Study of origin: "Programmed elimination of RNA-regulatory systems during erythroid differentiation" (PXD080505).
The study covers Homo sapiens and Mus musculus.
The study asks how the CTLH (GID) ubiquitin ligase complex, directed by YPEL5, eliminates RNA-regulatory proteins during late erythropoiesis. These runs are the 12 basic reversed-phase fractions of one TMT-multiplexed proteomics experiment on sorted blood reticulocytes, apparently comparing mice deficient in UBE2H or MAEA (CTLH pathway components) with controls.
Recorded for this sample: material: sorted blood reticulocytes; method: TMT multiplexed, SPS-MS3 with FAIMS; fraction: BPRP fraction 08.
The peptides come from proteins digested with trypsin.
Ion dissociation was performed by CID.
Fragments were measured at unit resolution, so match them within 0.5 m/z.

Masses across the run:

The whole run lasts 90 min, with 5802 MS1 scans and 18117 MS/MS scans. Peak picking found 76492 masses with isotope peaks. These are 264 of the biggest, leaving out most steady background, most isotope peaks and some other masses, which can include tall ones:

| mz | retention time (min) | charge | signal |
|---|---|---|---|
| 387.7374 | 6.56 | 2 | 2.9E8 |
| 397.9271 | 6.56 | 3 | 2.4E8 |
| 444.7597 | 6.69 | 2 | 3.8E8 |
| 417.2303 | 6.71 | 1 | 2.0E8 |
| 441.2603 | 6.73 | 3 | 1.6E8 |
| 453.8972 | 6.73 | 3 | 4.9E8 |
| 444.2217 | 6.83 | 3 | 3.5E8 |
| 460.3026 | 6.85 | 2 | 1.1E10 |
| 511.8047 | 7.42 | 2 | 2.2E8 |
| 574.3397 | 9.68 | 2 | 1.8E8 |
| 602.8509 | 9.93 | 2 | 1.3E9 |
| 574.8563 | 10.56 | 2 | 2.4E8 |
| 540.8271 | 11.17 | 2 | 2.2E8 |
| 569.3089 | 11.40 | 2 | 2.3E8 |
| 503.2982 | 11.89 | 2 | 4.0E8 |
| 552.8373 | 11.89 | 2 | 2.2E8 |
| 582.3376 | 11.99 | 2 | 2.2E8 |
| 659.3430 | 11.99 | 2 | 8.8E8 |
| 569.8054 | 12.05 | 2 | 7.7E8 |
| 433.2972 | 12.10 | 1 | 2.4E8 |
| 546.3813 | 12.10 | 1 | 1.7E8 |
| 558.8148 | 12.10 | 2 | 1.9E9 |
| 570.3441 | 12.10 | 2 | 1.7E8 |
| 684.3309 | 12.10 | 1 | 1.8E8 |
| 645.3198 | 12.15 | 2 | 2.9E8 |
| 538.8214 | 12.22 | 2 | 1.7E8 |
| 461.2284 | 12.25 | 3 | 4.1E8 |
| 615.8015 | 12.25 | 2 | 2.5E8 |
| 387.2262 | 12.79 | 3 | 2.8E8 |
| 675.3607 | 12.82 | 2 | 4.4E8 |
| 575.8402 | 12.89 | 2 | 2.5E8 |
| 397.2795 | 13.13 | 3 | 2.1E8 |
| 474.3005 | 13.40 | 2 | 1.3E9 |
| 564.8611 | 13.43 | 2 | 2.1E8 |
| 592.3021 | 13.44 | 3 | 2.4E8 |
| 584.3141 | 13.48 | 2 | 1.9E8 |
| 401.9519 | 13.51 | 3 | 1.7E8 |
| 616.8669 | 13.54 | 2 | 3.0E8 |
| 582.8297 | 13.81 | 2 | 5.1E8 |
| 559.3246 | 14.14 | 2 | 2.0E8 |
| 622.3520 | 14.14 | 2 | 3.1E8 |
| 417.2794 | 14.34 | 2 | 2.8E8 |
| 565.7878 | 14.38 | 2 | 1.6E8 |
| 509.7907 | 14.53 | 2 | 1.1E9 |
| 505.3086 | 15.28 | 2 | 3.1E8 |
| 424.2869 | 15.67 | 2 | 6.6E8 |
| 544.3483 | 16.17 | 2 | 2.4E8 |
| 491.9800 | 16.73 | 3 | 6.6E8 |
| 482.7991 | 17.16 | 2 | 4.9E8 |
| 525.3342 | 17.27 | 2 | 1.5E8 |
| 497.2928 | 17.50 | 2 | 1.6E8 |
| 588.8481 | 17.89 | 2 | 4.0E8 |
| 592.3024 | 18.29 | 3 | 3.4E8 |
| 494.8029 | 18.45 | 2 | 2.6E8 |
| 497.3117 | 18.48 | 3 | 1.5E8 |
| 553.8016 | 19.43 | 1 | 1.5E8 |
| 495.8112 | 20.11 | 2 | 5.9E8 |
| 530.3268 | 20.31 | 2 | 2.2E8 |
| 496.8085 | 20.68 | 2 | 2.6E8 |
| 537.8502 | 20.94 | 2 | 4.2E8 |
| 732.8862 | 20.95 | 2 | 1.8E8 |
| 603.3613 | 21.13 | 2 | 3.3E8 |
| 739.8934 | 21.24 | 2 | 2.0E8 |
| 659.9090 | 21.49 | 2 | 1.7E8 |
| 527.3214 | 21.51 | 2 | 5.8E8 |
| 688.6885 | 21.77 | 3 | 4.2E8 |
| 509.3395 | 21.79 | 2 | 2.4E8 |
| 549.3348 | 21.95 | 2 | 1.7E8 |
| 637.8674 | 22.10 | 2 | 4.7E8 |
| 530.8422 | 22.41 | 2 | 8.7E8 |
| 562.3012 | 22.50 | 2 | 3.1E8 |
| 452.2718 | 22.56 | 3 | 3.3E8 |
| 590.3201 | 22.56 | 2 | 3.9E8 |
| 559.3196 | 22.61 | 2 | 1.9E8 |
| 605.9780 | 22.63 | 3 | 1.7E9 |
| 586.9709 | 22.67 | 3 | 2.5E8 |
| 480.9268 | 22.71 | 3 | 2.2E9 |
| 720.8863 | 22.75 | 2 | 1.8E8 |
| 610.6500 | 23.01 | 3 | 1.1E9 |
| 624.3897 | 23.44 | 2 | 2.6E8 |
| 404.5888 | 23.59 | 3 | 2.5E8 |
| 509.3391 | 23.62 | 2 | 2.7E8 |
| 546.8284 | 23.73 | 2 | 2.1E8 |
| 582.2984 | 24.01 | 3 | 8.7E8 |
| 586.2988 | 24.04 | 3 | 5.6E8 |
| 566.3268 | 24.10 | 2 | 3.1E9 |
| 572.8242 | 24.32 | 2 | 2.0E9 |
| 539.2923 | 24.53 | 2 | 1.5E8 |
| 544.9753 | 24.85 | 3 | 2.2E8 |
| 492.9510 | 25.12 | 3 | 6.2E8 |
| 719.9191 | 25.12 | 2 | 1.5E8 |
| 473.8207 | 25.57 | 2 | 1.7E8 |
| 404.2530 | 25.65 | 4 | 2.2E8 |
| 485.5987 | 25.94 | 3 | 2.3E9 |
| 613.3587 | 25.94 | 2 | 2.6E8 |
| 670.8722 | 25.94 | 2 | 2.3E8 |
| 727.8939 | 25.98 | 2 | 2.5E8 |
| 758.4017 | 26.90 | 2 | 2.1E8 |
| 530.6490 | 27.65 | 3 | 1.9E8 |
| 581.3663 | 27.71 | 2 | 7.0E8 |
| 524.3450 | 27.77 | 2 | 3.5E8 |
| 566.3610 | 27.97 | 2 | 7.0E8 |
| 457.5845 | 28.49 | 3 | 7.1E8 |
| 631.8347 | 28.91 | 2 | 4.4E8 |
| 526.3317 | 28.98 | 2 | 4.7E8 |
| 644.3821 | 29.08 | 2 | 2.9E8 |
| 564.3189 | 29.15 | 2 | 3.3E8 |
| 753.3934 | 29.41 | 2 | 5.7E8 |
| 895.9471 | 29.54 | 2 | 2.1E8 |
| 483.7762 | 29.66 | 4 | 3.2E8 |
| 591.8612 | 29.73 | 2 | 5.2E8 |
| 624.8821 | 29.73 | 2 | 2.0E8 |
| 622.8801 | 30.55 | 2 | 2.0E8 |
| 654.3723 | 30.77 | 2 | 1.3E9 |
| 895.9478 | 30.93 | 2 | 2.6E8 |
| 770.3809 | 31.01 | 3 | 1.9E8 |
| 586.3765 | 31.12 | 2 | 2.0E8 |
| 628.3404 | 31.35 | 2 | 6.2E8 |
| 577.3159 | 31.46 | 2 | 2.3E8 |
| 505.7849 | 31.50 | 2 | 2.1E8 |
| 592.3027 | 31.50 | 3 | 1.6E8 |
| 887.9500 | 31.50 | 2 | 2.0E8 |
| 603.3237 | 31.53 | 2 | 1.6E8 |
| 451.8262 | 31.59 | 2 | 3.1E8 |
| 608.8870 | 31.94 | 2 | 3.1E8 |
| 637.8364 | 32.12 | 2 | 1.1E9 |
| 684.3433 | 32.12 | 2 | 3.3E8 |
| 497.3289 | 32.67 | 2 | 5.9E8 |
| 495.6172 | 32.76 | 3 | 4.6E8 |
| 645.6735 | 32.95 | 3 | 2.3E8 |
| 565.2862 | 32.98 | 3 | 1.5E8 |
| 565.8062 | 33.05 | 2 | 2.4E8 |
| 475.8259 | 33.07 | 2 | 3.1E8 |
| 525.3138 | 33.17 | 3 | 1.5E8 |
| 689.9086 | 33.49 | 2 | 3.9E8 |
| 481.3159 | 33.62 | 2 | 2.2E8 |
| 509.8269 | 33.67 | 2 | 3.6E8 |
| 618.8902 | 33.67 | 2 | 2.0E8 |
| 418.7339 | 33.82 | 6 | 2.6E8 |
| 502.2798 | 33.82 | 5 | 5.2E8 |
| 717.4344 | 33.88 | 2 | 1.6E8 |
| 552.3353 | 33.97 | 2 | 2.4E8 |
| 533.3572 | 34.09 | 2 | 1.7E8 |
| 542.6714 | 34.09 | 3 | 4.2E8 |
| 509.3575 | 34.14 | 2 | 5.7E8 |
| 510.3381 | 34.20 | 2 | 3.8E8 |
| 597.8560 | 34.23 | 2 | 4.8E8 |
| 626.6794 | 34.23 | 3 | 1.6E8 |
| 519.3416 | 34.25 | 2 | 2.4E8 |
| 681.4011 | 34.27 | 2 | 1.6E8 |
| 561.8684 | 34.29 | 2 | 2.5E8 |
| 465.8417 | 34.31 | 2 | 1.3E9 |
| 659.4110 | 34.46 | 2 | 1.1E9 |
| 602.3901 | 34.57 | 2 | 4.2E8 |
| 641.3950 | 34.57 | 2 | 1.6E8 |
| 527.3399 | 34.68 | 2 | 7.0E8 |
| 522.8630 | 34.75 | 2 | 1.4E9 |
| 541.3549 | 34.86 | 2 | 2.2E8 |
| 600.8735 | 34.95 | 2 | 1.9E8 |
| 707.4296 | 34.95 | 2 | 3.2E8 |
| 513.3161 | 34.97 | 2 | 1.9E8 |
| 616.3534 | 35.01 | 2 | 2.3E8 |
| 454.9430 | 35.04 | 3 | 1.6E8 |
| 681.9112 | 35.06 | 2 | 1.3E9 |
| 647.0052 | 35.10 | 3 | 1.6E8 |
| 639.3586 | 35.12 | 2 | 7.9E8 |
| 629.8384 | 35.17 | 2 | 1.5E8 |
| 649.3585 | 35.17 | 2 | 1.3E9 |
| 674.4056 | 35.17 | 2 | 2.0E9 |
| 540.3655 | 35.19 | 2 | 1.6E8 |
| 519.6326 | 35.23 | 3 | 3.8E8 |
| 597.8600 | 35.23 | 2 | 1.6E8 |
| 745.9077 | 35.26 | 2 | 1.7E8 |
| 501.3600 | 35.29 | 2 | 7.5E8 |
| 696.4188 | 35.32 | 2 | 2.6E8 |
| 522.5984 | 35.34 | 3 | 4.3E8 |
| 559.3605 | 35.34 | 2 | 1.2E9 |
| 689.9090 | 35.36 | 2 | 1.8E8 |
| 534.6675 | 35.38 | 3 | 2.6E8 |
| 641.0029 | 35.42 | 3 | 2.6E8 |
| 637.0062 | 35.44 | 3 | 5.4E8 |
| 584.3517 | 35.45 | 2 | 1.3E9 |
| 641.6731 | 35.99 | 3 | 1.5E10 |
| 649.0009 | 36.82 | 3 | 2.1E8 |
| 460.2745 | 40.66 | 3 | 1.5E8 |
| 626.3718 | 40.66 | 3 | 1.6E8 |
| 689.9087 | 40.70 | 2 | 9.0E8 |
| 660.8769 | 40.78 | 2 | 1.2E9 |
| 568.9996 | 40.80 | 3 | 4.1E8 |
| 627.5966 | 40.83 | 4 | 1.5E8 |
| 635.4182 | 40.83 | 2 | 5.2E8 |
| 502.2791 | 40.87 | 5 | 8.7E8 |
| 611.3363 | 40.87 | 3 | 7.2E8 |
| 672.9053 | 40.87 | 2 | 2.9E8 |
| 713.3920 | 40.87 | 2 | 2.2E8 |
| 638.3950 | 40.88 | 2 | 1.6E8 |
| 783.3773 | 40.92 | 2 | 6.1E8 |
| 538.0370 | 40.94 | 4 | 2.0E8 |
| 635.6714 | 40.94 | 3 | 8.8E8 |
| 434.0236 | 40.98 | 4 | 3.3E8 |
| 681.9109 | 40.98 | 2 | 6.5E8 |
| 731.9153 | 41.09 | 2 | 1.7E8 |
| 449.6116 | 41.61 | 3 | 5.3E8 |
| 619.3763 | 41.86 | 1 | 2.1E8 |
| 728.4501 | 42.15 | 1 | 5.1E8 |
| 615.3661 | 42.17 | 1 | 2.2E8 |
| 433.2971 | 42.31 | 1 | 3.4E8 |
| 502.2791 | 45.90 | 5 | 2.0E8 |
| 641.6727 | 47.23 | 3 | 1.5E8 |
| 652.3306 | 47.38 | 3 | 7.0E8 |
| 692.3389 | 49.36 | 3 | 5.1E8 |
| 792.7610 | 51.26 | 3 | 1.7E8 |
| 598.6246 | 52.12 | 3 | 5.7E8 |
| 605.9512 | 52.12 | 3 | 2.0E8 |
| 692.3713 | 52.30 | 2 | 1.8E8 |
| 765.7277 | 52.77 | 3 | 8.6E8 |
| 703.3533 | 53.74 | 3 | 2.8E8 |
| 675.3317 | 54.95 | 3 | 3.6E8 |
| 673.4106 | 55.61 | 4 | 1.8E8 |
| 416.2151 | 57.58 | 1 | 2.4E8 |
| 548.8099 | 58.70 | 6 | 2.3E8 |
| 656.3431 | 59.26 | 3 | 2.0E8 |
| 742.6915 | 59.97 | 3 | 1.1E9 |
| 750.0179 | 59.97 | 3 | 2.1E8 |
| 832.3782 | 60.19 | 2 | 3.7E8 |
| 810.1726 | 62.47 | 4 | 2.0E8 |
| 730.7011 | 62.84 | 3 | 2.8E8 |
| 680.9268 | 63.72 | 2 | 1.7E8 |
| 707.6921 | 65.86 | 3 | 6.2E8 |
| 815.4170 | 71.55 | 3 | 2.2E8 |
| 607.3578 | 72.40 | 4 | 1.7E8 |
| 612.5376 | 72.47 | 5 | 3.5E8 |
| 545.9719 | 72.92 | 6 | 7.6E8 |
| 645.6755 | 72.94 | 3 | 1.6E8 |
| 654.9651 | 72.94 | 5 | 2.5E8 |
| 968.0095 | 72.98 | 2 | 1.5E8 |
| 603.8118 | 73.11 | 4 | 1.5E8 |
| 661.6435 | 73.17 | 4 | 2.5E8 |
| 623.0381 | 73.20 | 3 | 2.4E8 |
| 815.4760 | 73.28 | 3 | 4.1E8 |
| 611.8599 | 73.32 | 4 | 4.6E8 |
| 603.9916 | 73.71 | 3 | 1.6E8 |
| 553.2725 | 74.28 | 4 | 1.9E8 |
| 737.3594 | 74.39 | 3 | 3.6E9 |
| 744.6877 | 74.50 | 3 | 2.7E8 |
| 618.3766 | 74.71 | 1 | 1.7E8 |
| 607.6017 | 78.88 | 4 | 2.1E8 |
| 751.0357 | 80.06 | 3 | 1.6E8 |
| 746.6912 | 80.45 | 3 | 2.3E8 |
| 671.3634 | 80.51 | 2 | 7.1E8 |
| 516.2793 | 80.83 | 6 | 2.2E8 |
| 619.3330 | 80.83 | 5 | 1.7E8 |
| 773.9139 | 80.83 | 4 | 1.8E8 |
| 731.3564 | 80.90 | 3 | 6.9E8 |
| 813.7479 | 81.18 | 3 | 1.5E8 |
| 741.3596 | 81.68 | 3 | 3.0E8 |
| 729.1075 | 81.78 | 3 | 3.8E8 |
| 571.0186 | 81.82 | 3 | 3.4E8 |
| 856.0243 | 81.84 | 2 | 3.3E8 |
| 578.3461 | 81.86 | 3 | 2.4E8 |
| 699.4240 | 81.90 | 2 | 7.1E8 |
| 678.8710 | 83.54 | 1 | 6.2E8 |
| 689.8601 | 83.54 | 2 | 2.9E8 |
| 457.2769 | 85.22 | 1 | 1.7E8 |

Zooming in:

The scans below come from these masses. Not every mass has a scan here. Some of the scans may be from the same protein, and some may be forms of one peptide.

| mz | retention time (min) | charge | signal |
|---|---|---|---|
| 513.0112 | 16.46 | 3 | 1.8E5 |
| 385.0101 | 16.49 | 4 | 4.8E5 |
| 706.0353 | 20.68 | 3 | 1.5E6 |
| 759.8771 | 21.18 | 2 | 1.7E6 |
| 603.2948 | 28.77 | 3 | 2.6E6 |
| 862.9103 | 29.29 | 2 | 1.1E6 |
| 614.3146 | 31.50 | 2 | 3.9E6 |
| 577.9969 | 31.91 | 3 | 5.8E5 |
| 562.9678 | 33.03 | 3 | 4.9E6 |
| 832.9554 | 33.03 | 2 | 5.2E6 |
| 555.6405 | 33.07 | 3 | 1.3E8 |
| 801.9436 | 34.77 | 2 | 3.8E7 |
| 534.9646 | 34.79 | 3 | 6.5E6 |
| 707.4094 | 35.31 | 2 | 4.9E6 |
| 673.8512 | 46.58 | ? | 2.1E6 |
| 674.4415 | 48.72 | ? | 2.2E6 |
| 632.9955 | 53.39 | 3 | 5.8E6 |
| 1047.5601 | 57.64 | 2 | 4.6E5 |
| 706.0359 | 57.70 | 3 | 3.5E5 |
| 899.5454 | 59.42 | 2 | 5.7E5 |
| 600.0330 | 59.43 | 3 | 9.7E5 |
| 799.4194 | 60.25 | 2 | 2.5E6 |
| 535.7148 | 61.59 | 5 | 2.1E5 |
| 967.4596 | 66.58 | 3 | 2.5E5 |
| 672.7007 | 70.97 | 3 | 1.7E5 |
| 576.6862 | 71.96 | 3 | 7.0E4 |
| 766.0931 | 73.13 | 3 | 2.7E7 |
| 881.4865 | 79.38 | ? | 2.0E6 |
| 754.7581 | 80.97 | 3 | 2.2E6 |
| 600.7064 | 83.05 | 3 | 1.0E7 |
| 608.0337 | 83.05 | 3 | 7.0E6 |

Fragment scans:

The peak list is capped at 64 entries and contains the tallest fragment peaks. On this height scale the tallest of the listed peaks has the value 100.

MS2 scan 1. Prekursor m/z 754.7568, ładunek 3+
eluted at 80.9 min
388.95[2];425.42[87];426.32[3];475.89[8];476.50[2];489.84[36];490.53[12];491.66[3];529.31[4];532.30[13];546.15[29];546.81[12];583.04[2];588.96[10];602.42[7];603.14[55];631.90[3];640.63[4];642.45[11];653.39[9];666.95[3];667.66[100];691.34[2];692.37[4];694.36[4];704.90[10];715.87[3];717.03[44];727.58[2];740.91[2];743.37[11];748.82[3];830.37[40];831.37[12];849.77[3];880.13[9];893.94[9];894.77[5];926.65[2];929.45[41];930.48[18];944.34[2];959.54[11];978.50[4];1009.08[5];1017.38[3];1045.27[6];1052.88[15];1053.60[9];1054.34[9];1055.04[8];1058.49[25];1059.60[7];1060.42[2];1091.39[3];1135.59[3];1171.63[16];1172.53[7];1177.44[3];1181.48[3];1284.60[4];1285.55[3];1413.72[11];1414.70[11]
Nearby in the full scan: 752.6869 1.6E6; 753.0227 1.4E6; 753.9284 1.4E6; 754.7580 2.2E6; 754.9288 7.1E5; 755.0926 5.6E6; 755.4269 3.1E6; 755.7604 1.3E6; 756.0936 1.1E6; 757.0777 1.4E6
Interpretation: [+229.1629]-K[+229.1629]FDEILEVSD[-18.0106]GIMVAR (prob. 0.65); else [+229.1629]-K[+229.1629]FDEILEVS[-18.0106]DGIMVAR (prob. 0.20)
Localization is not certain.
Source protein: a variant or close relative of Pyruvate kinase PKLR (Pklr, P53657)
Fragment matches (best match):
mz,ion
425.42,b3++
489.84,b4++
546.15,b5++
603.14,b6++
667.66,b7++
717.03,b8++
743.37,y7
830.37,y8
831.37,y8 13C
893.94,b12++
929.45,y9
930.48,y9 13C
959.54,b13++
978.50,b4
1009.08,b14++
1058.49,y10
1059.60,y10 13C
1171.63,y11
1172.53,y11 13C
1284.60,y12
1285.55,y12 13C
1413.72,y13
1414.70,y13 13C

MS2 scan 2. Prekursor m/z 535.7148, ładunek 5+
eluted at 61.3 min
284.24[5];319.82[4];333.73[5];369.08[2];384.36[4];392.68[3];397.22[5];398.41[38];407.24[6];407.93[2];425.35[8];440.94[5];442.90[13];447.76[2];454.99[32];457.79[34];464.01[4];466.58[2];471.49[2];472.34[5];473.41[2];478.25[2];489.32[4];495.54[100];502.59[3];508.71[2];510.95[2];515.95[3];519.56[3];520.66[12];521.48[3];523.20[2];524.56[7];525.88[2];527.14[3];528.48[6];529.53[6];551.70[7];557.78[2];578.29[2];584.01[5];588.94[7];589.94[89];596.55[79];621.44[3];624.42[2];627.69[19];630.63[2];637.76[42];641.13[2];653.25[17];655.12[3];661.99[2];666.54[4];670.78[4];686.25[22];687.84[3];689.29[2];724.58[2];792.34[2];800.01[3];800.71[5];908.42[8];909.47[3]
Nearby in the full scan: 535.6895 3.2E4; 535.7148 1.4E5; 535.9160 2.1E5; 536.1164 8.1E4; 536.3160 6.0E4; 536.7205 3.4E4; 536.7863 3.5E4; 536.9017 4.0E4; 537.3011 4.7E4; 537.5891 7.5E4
Interpretation: [+229.1629]-LEGHELPADLPPHLIPPSK[+229.1629]R (prob. 0.99)
Source protein: EH domain-containing protein 1 (Ehd1, Q9WVK4)
Fragment matches:
mz,ion
398.41,b5++
454.99,b6++
457.79,y10+++
472.34,b2
473.41,b2 13C
495.54,y11+++
520.66,y7++
589.94,y14+++
596.55,b9++
627.69,y15+++
637.76,y9++
653.25,b10++
666.54,b4
686.25,y10++ or b17+++
908.42,b6
909.47,b6 13C

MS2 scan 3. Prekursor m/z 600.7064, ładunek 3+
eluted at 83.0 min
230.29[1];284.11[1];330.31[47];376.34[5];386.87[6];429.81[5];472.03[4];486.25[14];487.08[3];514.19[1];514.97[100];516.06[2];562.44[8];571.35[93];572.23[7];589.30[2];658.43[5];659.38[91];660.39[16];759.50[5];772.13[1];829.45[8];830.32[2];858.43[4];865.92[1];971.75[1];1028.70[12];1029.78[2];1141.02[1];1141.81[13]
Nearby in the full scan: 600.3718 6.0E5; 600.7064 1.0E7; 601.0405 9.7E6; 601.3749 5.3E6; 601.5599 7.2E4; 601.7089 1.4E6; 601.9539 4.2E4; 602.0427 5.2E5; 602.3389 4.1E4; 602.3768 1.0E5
Interpretation: [+229.1629]-TSDLIVLGLPWK[+229.1629] (prob. 0.99)
Source protein: TAR DNA-binding protein 43 (Tardbp, Q921F2)
Fragment matches:
mz,ion
330.31,y3++
376.34,y1
386.87,y4++
429.81,b6++
472.03,y6++
486.25,b7++
514.97,b8++
562.44,y2
571.35,b9++
659.38,y3
660.39,y3 13C
759.50,b5
829.45,y5
830.32,y5 13C
858.43,b6
971.75,b7
1028.70,b8
1029.78,b8 13C
1141.81,b9

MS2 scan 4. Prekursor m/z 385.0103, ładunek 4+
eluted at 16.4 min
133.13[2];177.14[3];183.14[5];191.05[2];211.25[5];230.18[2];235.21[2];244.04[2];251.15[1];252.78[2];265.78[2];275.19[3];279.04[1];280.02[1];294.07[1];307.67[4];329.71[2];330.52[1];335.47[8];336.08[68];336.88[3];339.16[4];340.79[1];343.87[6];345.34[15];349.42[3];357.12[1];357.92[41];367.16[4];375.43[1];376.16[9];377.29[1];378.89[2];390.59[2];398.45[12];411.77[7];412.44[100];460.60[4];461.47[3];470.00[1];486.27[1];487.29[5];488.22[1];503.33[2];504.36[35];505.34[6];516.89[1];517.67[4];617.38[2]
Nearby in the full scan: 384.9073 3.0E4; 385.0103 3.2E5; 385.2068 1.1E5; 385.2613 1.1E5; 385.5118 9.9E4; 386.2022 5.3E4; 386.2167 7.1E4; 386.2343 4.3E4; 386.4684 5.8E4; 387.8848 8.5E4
Interpretation: [+229.1629]-K[+229.1629]VHPLQK[+229.1629] (prob. 0.99)
Source protein: Protein mono-ADP-ribosyltransferase PARP14 (Parp14, Q2EMV9)
Fragment matches:
mz,ion
345.34,b5+++
357.92,y4++
376.16,y1
377.29,y1 13C
412.44,b3++
487.29,y2-NH3
488.22,y2-NH3 13C
504.36,y2
505.34,y2 13C
617.38,y3

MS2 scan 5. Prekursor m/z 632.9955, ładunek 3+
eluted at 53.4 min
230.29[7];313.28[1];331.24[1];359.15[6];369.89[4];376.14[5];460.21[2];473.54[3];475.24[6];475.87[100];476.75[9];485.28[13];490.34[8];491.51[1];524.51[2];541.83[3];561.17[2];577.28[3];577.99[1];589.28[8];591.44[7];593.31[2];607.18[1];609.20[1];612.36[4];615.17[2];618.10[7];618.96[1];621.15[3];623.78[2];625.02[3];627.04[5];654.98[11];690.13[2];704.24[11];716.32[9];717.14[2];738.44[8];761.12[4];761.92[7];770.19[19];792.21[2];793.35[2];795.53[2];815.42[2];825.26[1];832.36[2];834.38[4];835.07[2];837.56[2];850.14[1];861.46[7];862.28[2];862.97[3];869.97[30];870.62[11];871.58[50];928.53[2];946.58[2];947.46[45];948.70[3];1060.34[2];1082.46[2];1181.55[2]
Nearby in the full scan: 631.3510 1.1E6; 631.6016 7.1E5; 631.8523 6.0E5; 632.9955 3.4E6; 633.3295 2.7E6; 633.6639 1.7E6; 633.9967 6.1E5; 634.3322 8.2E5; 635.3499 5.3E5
Interpretation: [+229.1629]-ETEGWDIVPENK[+229.1629] with a sodium ion in place of a proton (+21.982 Da); the site is not settled (prob. 0.90)
Source protein: Aspartyl aminopeptidase (Dnpep, Q9Z2W0)
Fragment matches:
mz,ion
359.15,b1
369.89,y4++
376.14,y1
475.87,y6++
490.34,y2
491.51,y2 13C
589.28,b3
654.98,y9++
704.24,b10++
738.44,y4
770.19,y11++
832.36,b5
837.56,y5
947.46,b6

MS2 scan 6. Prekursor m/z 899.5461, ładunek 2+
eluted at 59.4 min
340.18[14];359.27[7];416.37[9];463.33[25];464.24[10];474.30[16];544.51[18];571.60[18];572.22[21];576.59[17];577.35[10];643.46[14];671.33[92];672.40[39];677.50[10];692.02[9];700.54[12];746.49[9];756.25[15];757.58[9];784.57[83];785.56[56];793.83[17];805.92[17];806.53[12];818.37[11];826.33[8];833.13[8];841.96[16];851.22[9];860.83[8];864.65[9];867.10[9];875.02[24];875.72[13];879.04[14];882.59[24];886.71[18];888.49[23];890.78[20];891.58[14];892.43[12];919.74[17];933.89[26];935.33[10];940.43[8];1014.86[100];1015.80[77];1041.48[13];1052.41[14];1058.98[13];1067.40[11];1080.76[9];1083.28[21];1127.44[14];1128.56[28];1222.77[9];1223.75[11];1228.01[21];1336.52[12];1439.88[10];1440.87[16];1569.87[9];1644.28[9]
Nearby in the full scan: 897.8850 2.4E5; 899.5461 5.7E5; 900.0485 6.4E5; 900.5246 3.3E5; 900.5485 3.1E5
Interpretation: [+229.1629]-EGGVVLPGNAVISK[+229.1629] (prob. 0.99)
Source protein: Protein mono-ADP-ribosyltransferase PARP14 (Parp14, Q2EMV9)
Fragment matches:
mz,ion
416.37,b2
463.33,y2
464.24,y2 13C
544.51,a4
572.22,b4
576.59,y3
643.46,a5
671.33,b5
672.40,b5 13C
692.02,y12++
746.49,y5
784.57,b6
860.83,y6
890.78,precursor-H2O++
1014.86,y8
1015.80,y8 13C
1222.77,b11
1439.88,y13

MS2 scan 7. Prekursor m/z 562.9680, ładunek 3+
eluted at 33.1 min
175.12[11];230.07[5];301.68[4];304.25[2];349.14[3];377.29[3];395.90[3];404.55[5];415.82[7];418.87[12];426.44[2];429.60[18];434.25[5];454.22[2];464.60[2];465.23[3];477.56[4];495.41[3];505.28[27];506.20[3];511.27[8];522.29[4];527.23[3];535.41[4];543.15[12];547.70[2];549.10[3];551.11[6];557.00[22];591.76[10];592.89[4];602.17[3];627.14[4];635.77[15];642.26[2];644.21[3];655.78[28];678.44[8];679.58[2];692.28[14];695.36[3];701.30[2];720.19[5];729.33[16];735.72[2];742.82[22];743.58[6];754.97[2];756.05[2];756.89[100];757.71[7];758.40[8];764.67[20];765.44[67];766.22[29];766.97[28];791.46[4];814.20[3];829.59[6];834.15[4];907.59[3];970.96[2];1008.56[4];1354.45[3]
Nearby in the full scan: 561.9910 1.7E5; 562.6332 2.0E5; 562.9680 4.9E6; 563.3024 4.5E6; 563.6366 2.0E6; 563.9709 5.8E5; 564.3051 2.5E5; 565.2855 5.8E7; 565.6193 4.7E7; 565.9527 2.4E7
Interpretation: none found

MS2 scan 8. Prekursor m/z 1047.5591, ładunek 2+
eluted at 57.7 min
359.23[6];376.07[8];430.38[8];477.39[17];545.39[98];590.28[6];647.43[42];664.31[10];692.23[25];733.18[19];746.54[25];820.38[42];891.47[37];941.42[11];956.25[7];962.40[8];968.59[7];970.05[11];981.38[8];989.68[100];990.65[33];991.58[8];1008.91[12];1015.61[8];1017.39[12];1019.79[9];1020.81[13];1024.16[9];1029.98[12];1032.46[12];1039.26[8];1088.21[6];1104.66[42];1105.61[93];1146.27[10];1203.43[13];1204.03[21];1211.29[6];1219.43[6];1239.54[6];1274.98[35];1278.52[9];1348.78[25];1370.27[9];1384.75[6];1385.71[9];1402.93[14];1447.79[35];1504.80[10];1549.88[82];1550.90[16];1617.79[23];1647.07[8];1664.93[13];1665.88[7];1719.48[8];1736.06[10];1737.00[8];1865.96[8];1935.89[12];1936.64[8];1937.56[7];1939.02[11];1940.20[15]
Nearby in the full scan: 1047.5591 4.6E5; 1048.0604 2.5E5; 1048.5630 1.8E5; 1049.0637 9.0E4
Interpretation: [+229.1629]-EADFQAVDNEVGLTK[+229.1629] (prob. 0.99)
Source protein: STE20-like serine/threonine-protein kinase (Slk, O54988)
Fragment matches:
mz,ion
376.07,y1
430.38,b2
477.39,y2
545.39,b3
590.28,y3
647.43,y4
664.31,a4
692.23,b4
746.54,y5
820.38,b5
891.47,b6
989.68,y7
1104.66,y8
1105.61,b8
1219.43,b9
1274.98,y10
1348.78,b10
1384.75,y11-H2O
1385.71,y11-NH3
1402.93,y11
1447.79,b11
1504.80,b12
1549.88,y12
1550.90,y12 13C
1617.79,b13
1664.93,y13
1665.88,y13 13C
1736.06,y14
1737.00,y14 13C

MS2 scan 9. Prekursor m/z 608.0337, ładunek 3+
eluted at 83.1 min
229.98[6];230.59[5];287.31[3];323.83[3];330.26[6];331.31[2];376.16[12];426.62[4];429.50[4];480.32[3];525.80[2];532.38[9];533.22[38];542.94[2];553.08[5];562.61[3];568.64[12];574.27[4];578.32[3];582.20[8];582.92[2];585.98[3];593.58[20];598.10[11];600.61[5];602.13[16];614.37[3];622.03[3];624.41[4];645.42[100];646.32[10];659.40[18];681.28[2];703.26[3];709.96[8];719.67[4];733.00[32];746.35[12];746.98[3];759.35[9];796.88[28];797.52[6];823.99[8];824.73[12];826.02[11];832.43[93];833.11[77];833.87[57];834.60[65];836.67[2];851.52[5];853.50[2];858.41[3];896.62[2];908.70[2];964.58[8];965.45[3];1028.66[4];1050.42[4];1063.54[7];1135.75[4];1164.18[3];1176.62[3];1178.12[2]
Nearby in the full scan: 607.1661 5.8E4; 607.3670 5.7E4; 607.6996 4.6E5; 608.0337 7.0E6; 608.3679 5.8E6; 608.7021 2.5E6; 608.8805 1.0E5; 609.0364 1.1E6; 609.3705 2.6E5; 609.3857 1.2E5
Interpretation: no confident match

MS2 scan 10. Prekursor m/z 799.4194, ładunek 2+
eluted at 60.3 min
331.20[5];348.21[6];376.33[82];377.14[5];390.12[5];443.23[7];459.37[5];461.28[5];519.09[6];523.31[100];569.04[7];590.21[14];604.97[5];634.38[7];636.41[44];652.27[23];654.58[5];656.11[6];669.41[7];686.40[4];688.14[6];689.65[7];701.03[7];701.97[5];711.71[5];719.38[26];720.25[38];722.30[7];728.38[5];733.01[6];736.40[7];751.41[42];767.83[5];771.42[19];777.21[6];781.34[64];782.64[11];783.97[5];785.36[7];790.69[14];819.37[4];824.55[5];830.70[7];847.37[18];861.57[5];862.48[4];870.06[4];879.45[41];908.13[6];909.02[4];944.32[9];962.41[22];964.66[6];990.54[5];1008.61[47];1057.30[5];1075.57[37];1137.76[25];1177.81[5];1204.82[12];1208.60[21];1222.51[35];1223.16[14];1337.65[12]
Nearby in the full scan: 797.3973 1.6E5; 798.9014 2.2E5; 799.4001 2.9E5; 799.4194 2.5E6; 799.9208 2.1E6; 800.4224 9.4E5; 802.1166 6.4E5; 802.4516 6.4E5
Interpretation: LFEAEEQDLFK[+229.1629] (prob. 0.99)
Source protein: EH domain-containing protein 1 (Ehd1, Q9WVK4)
Fragment matches:
mz,ion
376.33,y1
377.14,y1 13C
390.12,b3
443.23,b4-H2O
461.28,b4
523.31,y2
590.21,b5
604.97,y8++
636.41,y3
669.41,y9++
719.38,b6
751.41,y4
790.69,precursor-H2O++
819.37,a7
847.37,b7
861.57,y5-H2O
879.45,y5
944.32,b8-H2O
962.41,b8
990.54,y6-H2O
1008.61,y6
1075.57,b9
1137.76,y7
1208.60,y8
1222.51,b10
1337.65,y9

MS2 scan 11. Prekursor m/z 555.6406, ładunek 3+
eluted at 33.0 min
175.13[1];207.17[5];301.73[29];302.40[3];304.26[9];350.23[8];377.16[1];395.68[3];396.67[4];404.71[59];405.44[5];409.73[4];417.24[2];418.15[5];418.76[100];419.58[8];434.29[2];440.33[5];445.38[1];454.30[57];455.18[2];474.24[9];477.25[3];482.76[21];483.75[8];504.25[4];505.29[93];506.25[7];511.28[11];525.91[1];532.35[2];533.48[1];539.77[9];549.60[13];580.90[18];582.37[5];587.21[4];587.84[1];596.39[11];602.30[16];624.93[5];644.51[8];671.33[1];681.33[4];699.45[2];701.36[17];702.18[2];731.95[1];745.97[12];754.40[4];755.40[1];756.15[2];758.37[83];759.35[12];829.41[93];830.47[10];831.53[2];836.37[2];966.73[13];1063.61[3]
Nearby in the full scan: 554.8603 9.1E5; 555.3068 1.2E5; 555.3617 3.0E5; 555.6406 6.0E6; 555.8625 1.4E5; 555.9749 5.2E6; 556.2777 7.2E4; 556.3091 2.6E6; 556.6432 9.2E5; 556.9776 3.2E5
Interpretation: [+229.1629]-FGAPPHAGGGIGLER (prob. 0.99)
Source protein: Aspartate--tRNA ligase, cytoplasmic (Dars1, Q922B2)
Fragment matches:
mz,ion
175.13,y1
301.73,b4++
304.26,y2
350.23,b5++
417.24,y3
418.76,b6++
434.29,b2
454.30,b7++
474.24,y4
477.25,a3
482.76,b8++
505.29,b3
506.25,b3 13C
511.28,b9++
539.77,b10++
549.60,precursor-H2O+++
580.90,y12++
596.39,b11++
602.30,b4
624.93,b12++
644.51,y6 or y14++
699.45,b5
701.36,y7
702.18,y7 13C
745.97,b14++
758.37,y8
759.35,y8 13C
829.41,y9
830.47,y9 13C
836.37,b6
1063.61,y11

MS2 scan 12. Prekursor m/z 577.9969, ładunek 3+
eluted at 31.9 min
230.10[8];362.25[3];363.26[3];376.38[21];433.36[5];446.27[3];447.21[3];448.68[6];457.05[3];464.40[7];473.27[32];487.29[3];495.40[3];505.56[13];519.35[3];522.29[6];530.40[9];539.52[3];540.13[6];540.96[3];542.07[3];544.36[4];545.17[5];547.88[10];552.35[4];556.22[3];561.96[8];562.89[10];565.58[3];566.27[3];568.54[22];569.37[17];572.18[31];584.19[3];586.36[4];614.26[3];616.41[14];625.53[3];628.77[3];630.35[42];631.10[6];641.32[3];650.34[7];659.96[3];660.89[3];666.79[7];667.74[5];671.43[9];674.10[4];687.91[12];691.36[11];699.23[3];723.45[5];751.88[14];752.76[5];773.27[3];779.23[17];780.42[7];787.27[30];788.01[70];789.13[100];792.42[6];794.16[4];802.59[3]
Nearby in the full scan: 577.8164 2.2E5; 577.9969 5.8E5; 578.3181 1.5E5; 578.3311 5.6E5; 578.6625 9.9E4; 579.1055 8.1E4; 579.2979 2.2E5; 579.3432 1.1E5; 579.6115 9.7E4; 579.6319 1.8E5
Interpretation: [+229.1629]-GISVHISNAEPK[+229.1629] + a sodium ion in place of a proton (+21.982 Da) (site open) (prob. 0.90)
Source protein: TAR DNA-binding protein 43 (Tardbp, Q921F2)
Fragment matches:
mz,ion
376.38,y1
473.27,y2
487.29,b3
505.56,y7++
572.18,precursor-H2O+++
586.36,b4
630.35,b10++

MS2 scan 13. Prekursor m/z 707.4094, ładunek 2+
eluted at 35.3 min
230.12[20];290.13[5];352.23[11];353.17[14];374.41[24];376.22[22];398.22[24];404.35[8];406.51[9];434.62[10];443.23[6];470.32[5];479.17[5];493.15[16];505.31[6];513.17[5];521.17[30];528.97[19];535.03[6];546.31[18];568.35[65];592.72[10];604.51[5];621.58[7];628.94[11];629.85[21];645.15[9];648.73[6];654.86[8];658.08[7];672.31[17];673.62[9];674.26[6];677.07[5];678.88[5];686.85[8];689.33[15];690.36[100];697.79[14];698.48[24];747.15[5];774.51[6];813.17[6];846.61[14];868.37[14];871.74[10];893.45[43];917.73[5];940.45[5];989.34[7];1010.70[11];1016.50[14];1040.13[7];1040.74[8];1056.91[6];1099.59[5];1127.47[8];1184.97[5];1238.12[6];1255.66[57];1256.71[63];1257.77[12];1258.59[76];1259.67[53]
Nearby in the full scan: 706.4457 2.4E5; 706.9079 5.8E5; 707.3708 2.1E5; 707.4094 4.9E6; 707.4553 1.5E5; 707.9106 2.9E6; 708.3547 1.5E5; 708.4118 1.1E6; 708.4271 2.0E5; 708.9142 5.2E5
Interpretation: [+229.1629]-GSFPVEAVK[+229.1629] and a sodium ion in place of a proton (+21.982 Da), position not fixed by the fragments (prob. 0.90)
Source protein: Pyruvate kinase PKLR (Pklr, P53657)
Fragment matches:
mz,ion
376.22,y1
493.15,a3
521.17,b3
546.31,y3
689.33,a5
698.48,precursor-H2O++
868.37,b6
893.45,y6
1127.47,y8

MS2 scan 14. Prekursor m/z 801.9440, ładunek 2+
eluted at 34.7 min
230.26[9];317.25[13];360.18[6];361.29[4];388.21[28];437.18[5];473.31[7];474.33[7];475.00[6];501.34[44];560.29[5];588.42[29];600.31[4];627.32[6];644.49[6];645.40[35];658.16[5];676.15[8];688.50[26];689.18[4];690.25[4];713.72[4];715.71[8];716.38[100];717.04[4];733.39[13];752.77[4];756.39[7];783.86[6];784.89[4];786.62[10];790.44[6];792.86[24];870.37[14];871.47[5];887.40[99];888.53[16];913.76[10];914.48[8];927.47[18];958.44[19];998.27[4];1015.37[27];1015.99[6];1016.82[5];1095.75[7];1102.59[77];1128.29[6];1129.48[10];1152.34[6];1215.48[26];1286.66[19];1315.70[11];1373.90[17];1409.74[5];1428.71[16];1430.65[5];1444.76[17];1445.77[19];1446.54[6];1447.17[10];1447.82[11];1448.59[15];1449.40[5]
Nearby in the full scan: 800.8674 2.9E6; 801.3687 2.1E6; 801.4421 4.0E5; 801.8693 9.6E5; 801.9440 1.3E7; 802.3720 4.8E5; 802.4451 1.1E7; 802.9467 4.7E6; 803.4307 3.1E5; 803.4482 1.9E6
Interpretation: [+229.1629]-SALSGAPGGPAGYLR (prob. 0.99)
Source protein: Pyruvate kinase PKLR (Pklr, P53657)
Fragment matches:
mz,ion
317.25,b1
360.18,a2
388.21,b2
473.31,a3
501.34,b3
560.29,a4
588.42,b4
627.32,b5-H2O
645.40,b5
688.50,a6
716.38,b6
733.39,y7
790.44,y8
792.86,precursor-H2O++
870.37,b8 or y9-NH3
887.40,y9
888.53,y9 13C
927.47,b9
958.44,y10
1015.37,y11
1095.75,b11
1102.59,y12
1215.48,y13
1286.66,y14
1315.70,b13
1428.71,b14

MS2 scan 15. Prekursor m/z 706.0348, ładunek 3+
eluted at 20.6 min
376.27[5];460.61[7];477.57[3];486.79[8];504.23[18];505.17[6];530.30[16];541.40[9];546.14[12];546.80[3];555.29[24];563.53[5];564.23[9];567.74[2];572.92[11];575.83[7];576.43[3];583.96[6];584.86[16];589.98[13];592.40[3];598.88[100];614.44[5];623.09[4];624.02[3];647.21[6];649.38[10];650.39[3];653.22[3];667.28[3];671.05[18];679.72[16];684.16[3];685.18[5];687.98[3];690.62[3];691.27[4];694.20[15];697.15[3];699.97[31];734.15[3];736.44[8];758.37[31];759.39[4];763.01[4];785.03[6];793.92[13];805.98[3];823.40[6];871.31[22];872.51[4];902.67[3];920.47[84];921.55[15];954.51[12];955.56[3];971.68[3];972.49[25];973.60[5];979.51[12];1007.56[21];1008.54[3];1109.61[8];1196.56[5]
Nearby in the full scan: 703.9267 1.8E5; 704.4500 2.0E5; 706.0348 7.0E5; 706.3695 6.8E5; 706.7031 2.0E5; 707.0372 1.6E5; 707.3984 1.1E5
Interpretation: [+229.1629]-QGDLDITHSPSSGSEK[+229.1629] (prob. 0.99)
Source protein: Protein mono-ADP-ribosyltransferase PARP14 (Parp14, Q2EMV9)
Fragment matches:
mz,ion
376.27,y1
504.23,y8++
530.30,b3
555.29,b8++
564.23,y9-NH3++ or y9-H2O++
572.92,y9++
589.98,b9-H2O++
592.40,y3
598.88,b9++
649.38,y4
650.39,y4 13C
671.05,y11-H2O++
679.72,y11++
699.97,precursor-H2O+++
736.44,y5
758.37,b5
759.39,b5 13C
763.01,b13++
793.92,y13++
823.40,y6
920.47,y7
921.55,y7 13C
954.51,b7-H2O
972.49,b7
973.60,b7 13C
1007.56,y8
1008.54,y8 13C
1109.61,b8
1196.56,b9

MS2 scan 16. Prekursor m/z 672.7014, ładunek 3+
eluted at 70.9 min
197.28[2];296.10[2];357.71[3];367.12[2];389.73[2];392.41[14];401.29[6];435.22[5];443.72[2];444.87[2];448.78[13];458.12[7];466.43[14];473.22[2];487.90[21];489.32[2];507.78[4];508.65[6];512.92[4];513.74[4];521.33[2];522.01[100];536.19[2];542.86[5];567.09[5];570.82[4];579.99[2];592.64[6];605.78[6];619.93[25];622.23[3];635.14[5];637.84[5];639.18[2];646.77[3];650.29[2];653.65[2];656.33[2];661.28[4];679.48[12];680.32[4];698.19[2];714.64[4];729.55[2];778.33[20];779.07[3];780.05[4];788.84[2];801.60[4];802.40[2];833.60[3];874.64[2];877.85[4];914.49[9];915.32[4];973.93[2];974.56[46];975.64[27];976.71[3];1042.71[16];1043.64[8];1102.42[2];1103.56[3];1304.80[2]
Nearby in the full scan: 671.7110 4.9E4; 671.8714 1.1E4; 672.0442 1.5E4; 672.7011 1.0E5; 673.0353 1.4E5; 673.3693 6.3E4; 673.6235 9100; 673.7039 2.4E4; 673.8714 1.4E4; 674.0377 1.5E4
Interpretation: [+229.1629]-LSHFSLQPVVGSLC[+57.0215]SR (prob. 0.99)
Source protein: Gamma-tubulin complex component 6 (Tubgcp6, G5E8P0)
Fragment matches:
mz,ion
357.71,b4++
389.73,y7++
392.41,b5-H2O++
401.29,b5++
448.78,b6-H2O++
487.90,y9++
522.01,b7++
619.93,b9++
622.23,y5
661.28,y6-H2O
679.48,y6
680.32,y6 13C
778.33,y7
801.60,b5
802.40,b5 13C
914.49,b6
915.32,b6 13C
974.56,y9
975.64,y9 13C
1042.71,b7
1043.64,b7 13C
1102.42,y10

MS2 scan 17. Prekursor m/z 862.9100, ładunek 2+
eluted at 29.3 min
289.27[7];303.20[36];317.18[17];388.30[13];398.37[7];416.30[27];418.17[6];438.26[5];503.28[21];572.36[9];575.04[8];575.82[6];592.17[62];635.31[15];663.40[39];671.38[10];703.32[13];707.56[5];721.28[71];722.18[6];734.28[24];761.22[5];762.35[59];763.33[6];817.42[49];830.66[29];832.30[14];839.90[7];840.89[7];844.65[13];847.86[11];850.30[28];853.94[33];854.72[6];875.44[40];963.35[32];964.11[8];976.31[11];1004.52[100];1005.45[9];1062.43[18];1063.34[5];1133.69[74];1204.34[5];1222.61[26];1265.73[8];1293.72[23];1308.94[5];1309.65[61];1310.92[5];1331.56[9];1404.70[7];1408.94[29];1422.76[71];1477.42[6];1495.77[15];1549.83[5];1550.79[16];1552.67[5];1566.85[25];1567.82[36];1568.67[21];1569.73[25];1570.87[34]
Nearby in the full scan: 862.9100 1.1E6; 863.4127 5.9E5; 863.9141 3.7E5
Interpretation: [+229.1629]-SVSC[+57.0215]VLEEC[+57.0215]EQR (prob. 0.99)
Source protein: Protein mono-ADP-ribosyltransferase PARP14 (Parp14, Q2EMV9)
Fragment matches:
mz,ion
289.27,a1
303.20,y2
317.18,b1
388.30,a2
398.37,b2-H2O
416.30,b2
503.28,b3
592.17,y4
635.31,a4
663.40,b4
703.32,y5-H2O
721.28,y5
722.18,y5 13C
734.28,a5
762.35,b5
763.33,b5 13C
832.30,y6-H2O
850.30,y6
853.94,precursor-H2O++
875.44,b6
963.35,y7
1004.52,b7
1005.45,b7 13C
1062.43,y8
1063.34,y8 13C
1133.69,b8
1204.34,y9-H2O
1222.61,y9
1293.72,b9
1309.65,y10
1404.70,b10-H2O
1422.76,b10
1550.79,b11

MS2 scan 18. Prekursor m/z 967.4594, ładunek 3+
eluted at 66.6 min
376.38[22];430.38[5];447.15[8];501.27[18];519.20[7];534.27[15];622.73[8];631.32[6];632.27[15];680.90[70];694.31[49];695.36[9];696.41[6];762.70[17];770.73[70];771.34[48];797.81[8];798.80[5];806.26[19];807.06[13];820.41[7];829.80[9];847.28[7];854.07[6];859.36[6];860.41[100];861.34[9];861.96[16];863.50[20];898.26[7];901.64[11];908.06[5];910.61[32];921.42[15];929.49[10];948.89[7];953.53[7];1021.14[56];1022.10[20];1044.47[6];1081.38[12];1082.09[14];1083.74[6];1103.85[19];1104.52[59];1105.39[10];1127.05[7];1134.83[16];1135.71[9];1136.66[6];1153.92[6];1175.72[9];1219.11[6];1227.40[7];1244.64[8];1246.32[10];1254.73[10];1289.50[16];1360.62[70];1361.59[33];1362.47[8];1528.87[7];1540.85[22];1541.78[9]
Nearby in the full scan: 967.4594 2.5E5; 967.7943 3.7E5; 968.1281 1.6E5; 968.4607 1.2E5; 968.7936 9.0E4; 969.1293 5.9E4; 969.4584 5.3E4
Interpretation: [+229.1629]-EC[+57.0215]LPMPSMNAPAQYC[+57.0215]NIC[+57.0215]SAK[+229.1629] (prob. 0.99)
Source protein: Vacuolar protein sorting-associated protein 41 homolog (Vps41, Q5KU39)
Fragment matches:
mz,ion
376.38,y1
447.15,y2
501.27,b2-H2O
519.20,b2
534.27,y3
622.73,y8++
632.27,b3
680.90,b10++
694.31,y4
695.36,y4 13C
770.73,y11++
806.26,y12++
860.41,b5
861.34,b5 13C
863.50,y13++
901.64,b14-H2O++
910.61,b14++
921.42,y6
1021.14,y16++
1044.47,b7
1081.38,y7
1103.85,b17++
1134.83,y18++
1244.64,y8
1289.50,b9
1360.62,b10
1361.59,b10 13C

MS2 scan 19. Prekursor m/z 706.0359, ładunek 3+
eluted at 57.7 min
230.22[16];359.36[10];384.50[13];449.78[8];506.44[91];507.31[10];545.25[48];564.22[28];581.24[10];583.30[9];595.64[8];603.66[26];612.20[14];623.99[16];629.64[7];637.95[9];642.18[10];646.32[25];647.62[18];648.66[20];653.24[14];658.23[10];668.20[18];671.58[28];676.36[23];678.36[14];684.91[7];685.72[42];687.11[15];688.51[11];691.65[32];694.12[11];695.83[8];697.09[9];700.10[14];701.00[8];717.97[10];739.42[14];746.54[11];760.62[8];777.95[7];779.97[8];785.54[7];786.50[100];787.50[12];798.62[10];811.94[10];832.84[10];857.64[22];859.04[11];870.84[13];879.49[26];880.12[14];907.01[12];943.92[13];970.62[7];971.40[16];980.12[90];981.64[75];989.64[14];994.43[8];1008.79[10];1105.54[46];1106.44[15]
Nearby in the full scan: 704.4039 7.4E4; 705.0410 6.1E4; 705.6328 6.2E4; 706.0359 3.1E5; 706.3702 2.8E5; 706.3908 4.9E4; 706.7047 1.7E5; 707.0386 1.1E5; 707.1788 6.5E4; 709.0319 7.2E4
Against scan 8, the neutral mass is about 21.98 Da heavier. The peaks in common include that scan's b3, y4, y5 and y7.
Interpretation: [+229.1629]-EADFQAVDNEVGLTK[+229.1629] and a sodium ion in place of a proton (+21.982 Da), position not fixed by the fragments (prob. 0.90)
Source protein: STE20-like serine/threonine-protein kinase (Slk, O54988)
Fragment matches:
mz,ion
359.36,b1 or y1-NH3
545.25,b3
564.22,b8++ or y8++
647.62,y4
685.72,b10++
700.10,precursor-H2O+++
746.54,y5
786.50,y12++
879.49,y14++
989.64,y7

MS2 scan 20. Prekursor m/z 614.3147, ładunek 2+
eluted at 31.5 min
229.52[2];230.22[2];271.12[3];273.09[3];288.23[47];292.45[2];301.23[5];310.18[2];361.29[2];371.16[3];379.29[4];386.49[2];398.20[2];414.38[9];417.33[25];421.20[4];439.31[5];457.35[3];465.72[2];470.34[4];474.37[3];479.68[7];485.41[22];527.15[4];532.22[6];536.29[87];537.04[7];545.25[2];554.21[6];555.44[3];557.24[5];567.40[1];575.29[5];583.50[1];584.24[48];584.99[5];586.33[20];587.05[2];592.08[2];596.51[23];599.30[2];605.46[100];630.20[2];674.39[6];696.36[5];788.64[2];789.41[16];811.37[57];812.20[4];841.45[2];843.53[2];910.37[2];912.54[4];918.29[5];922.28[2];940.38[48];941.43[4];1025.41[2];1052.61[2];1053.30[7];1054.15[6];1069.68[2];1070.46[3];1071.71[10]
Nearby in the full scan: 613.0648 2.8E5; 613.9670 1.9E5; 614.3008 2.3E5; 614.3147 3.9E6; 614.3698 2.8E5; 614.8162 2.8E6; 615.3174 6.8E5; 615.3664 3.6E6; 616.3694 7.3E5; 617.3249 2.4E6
Interpretation: [+229.1629]-MLAEDELR, carrying a sodium ion in place of a proton (+21.982 Da) at an undetermined site (prob. 0.90)
Source protein: ADP-ribosylation factor 1 (Arf1, P84078) (or a close relative)
Fragment matches:
mz,ion
271.12,y2-NH3
288.23,y2
361.29,b1
417.33,y3
474.37,b2
554.21,y4
605.46,precursor-H2O++
674.39,b4
811.37,b5
812.20,b5 13C
940.38,b6
941.43,b6 13C

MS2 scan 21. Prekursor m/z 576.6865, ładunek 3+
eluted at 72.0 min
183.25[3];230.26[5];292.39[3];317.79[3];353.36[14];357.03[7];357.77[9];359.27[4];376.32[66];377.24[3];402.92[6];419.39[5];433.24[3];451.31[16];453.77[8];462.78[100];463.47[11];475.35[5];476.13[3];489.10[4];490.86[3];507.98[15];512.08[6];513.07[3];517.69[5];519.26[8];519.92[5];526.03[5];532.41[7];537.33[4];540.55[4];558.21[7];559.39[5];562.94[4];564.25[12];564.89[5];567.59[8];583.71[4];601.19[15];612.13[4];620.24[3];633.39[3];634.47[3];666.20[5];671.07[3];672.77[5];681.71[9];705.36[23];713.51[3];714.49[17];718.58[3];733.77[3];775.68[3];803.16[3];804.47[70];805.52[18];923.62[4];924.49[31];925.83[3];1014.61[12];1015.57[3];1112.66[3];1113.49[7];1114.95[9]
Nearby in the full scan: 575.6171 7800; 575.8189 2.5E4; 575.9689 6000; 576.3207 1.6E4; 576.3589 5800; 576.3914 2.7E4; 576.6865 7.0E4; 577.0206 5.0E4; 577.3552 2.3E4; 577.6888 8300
Interpretation: [+229.1629]-LQYAVPIIN[-17.0265]QK[+229.1629] (prob. 0.50); else [+229.1629]-LQYAVPIINQ[-17.0265]K[+229.1629] (prob. 0.25)
Localization is not certain.
Source protein: Kinesin family member 13B (Kif13b, A0A286YCV9), if the peptide is right
Fragment matches (best match):
mz,ion
353.36,b4++
357.77,y4++
359.27,y1-NH3
376.32,y1
377.24,y1 13C
402.92,b5++
451.31,b6++
462.78,y6++
507.98,b7++
564.25,b8++
601.19,y3
634.47,b3
705.36,b4
714.49,y4
804.47,b5
805.52,b5 13C
924.49,y6
1014.61,b7
1015.57,b7 13C

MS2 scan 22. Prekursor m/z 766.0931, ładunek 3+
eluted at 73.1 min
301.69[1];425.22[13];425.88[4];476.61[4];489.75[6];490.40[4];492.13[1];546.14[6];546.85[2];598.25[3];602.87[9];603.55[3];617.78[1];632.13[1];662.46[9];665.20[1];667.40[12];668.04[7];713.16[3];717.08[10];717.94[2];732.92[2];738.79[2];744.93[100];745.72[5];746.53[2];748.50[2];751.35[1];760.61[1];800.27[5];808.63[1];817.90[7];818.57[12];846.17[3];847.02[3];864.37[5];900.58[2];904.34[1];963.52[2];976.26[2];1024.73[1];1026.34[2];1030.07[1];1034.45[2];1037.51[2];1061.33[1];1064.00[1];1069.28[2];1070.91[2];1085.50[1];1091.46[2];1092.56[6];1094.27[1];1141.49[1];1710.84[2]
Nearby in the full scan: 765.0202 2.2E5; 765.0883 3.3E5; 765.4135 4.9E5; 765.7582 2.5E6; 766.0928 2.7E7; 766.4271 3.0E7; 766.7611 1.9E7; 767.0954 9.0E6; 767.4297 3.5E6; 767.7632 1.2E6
Interpretation: [+229.1629]-K[+229.1629]FDEILEVSDGIM[+15.9949]VAR (prob. 0.99)
Source protein: a variant or close relative of Pyruvate kinase PKLR (Pklr, P53657)
Fragment matches:
mz,ion
425.22,b3++
489.75,b4++
602.87,b6++
603.55,y11++
662.46,y6
667.40,b7++
717.08,b8++
817.90,b10++
864.37,y8
963.52,y9
1092.56,y10

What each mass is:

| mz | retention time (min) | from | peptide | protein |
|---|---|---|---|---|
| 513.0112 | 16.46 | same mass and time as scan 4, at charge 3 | [+229.1629]-K[+229.1629]VHPLQK[+229.1629] | Parp14 |
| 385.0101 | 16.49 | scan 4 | [+229.1629]-K[+229.1629]VHPLQK[+229.1629] | Parp14 |
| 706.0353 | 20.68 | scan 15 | [+229.1629]-QGDLDITHSPSSGSEK[+229.1629] | Parp14 |
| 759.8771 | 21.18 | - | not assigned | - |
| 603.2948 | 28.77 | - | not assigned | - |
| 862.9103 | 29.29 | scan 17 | [+229.1629]-SVSC[+57.0215]VLEEC[+57.0215]EQR | Parp14 |
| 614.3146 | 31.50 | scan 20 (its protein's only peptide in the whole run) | [+229.1629]-MLAEDELR, carrying a sodium ion in place of a proton (+21.982 Da) at an undetermined site | Arf1 (or a close relative) (rests on one peptide) |
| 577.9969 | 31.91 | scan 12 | [+229.1629]-GISVHISNAEPK[+229.1629], carrying a sodium ion in place of a proton (+21.982 Da) at an undetermined site | Tardbp |
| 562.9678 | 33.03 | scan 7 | not assigned | - |
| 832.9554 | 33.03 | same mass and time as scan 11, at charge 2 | [+229.1629]-FGAPPHAGGGIGLER | Dars1 |
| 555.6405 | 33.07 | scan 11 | [+229.1629]-FGAPPHAGGGIGLER | Dars1 |
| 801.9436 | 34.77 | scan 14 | [+229.1629]-SALSGAPGGPAGYLR | Pklr |
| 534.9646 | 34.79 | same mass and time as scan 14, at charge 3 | [+229.1629]-SALSGAPGGPAGYLR | Pklr |
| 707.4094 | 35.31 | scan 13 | [+229.1629]-GSFPVEAVK[+229.1629] with a sodium ion in place of a proton (+21.982 Da); the site is not settled | Pklr |
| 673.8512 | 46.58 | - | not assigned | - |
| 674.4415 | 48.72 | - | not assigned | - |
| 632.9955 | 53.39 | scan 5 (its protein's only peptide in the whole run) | [+229.1629]-ETEGWDIVPENK[+229.1629] with a sodium ion in place of a proton (+21.982 Da); the site is not settled | Dnpep (rests on one peptide) |
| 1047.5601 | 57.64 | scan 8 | [+229.1629]-EADFQAVDNEVGLTK[+229.1629] | Slk |
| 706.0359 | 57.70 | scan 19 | [+229.1629]-EADFQAVDNEVGLTK[+229.1629] with a sodium ion in place of a proton (+21.982 Da) (unlocalised) | Slk |
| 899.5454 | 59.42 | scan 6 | [+229.1629]-EGGVVLPGNAVISK[+229.1629] | Parp14 |
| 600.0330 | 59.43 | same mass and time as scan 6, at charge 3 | [+229.1629]-EGGVVLPGNAVISK[+229.1629] | Parp14 |
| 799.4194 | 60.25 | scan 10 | LFEAEEQDLFK[+229.1629] | Ehd1 |
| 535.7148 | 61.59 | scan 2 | [+229.1629]-LEGHELPADLPPHLIPPSK[+229.1629]R | Ehd1 |
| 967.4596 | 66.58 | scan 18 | [+229.1629]-EC[+57.0215]LPMPSMNAPAQYC[+57.0215]NIC[+57.0215]SAK[+229.1629] | Vps41 |
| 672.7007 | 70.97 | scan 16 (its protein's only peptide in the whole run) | [+229.1629]-LSHFSLQPVVGSLC[+57.0215]SR | Tubgcp6 (rests on one peptide) |
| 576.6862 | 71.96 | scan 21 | [+229.1629]-LQYAVPIIN[-17.0265]QK[+229.1629] (only a guess) | Kif13b, if the peptide is right |
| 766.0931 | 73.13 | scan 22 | [+229.1629]-K[+229.1629]FDEILEVSDGIM[+15.9949]VAR | a variant or close relative of Pklr |
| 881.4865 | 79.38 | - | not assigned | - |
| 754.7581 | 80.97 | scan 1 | [+229.1629]-K[+229.1629]FDEILEVSD[-18.0106]GIMVAR (site uncertain) | a variant or close relative of Pklr |
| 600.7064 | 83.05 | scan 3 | [+229.1629]-TSDLIVLGLPWK[+229.1629] | Tardbp |
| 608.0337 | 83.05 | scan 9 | not assigned | - |

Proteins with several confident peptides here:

- Scans 1, 13, 14 and 22: 3 peptides of Pyruvate kinase PKLR (Pklr, P53657) or of its close relatives.
- Scans 2 and 10: 2 peptides of EH domain-containing protein 1 (Ehd1, Q9WVK4). These scans cover residues 270-280 and 512-531 of its 534 residues.
- Scans 3 and 12: 2 peptides of TAR DNA-binding protein 43 (Tardbp, Q921F2). These scans cover residues 103-114 and 252-263 of its 414 residues.
- Scans 4, 6, 15 and 17: 4 peptides of Protein mono-ADP-ribosyltransferase PARP14 (Parp14, Q2EMV9). These scans cover residues 120-135, 615-621, 866-879 and 1321-1332 of its 1817 residues.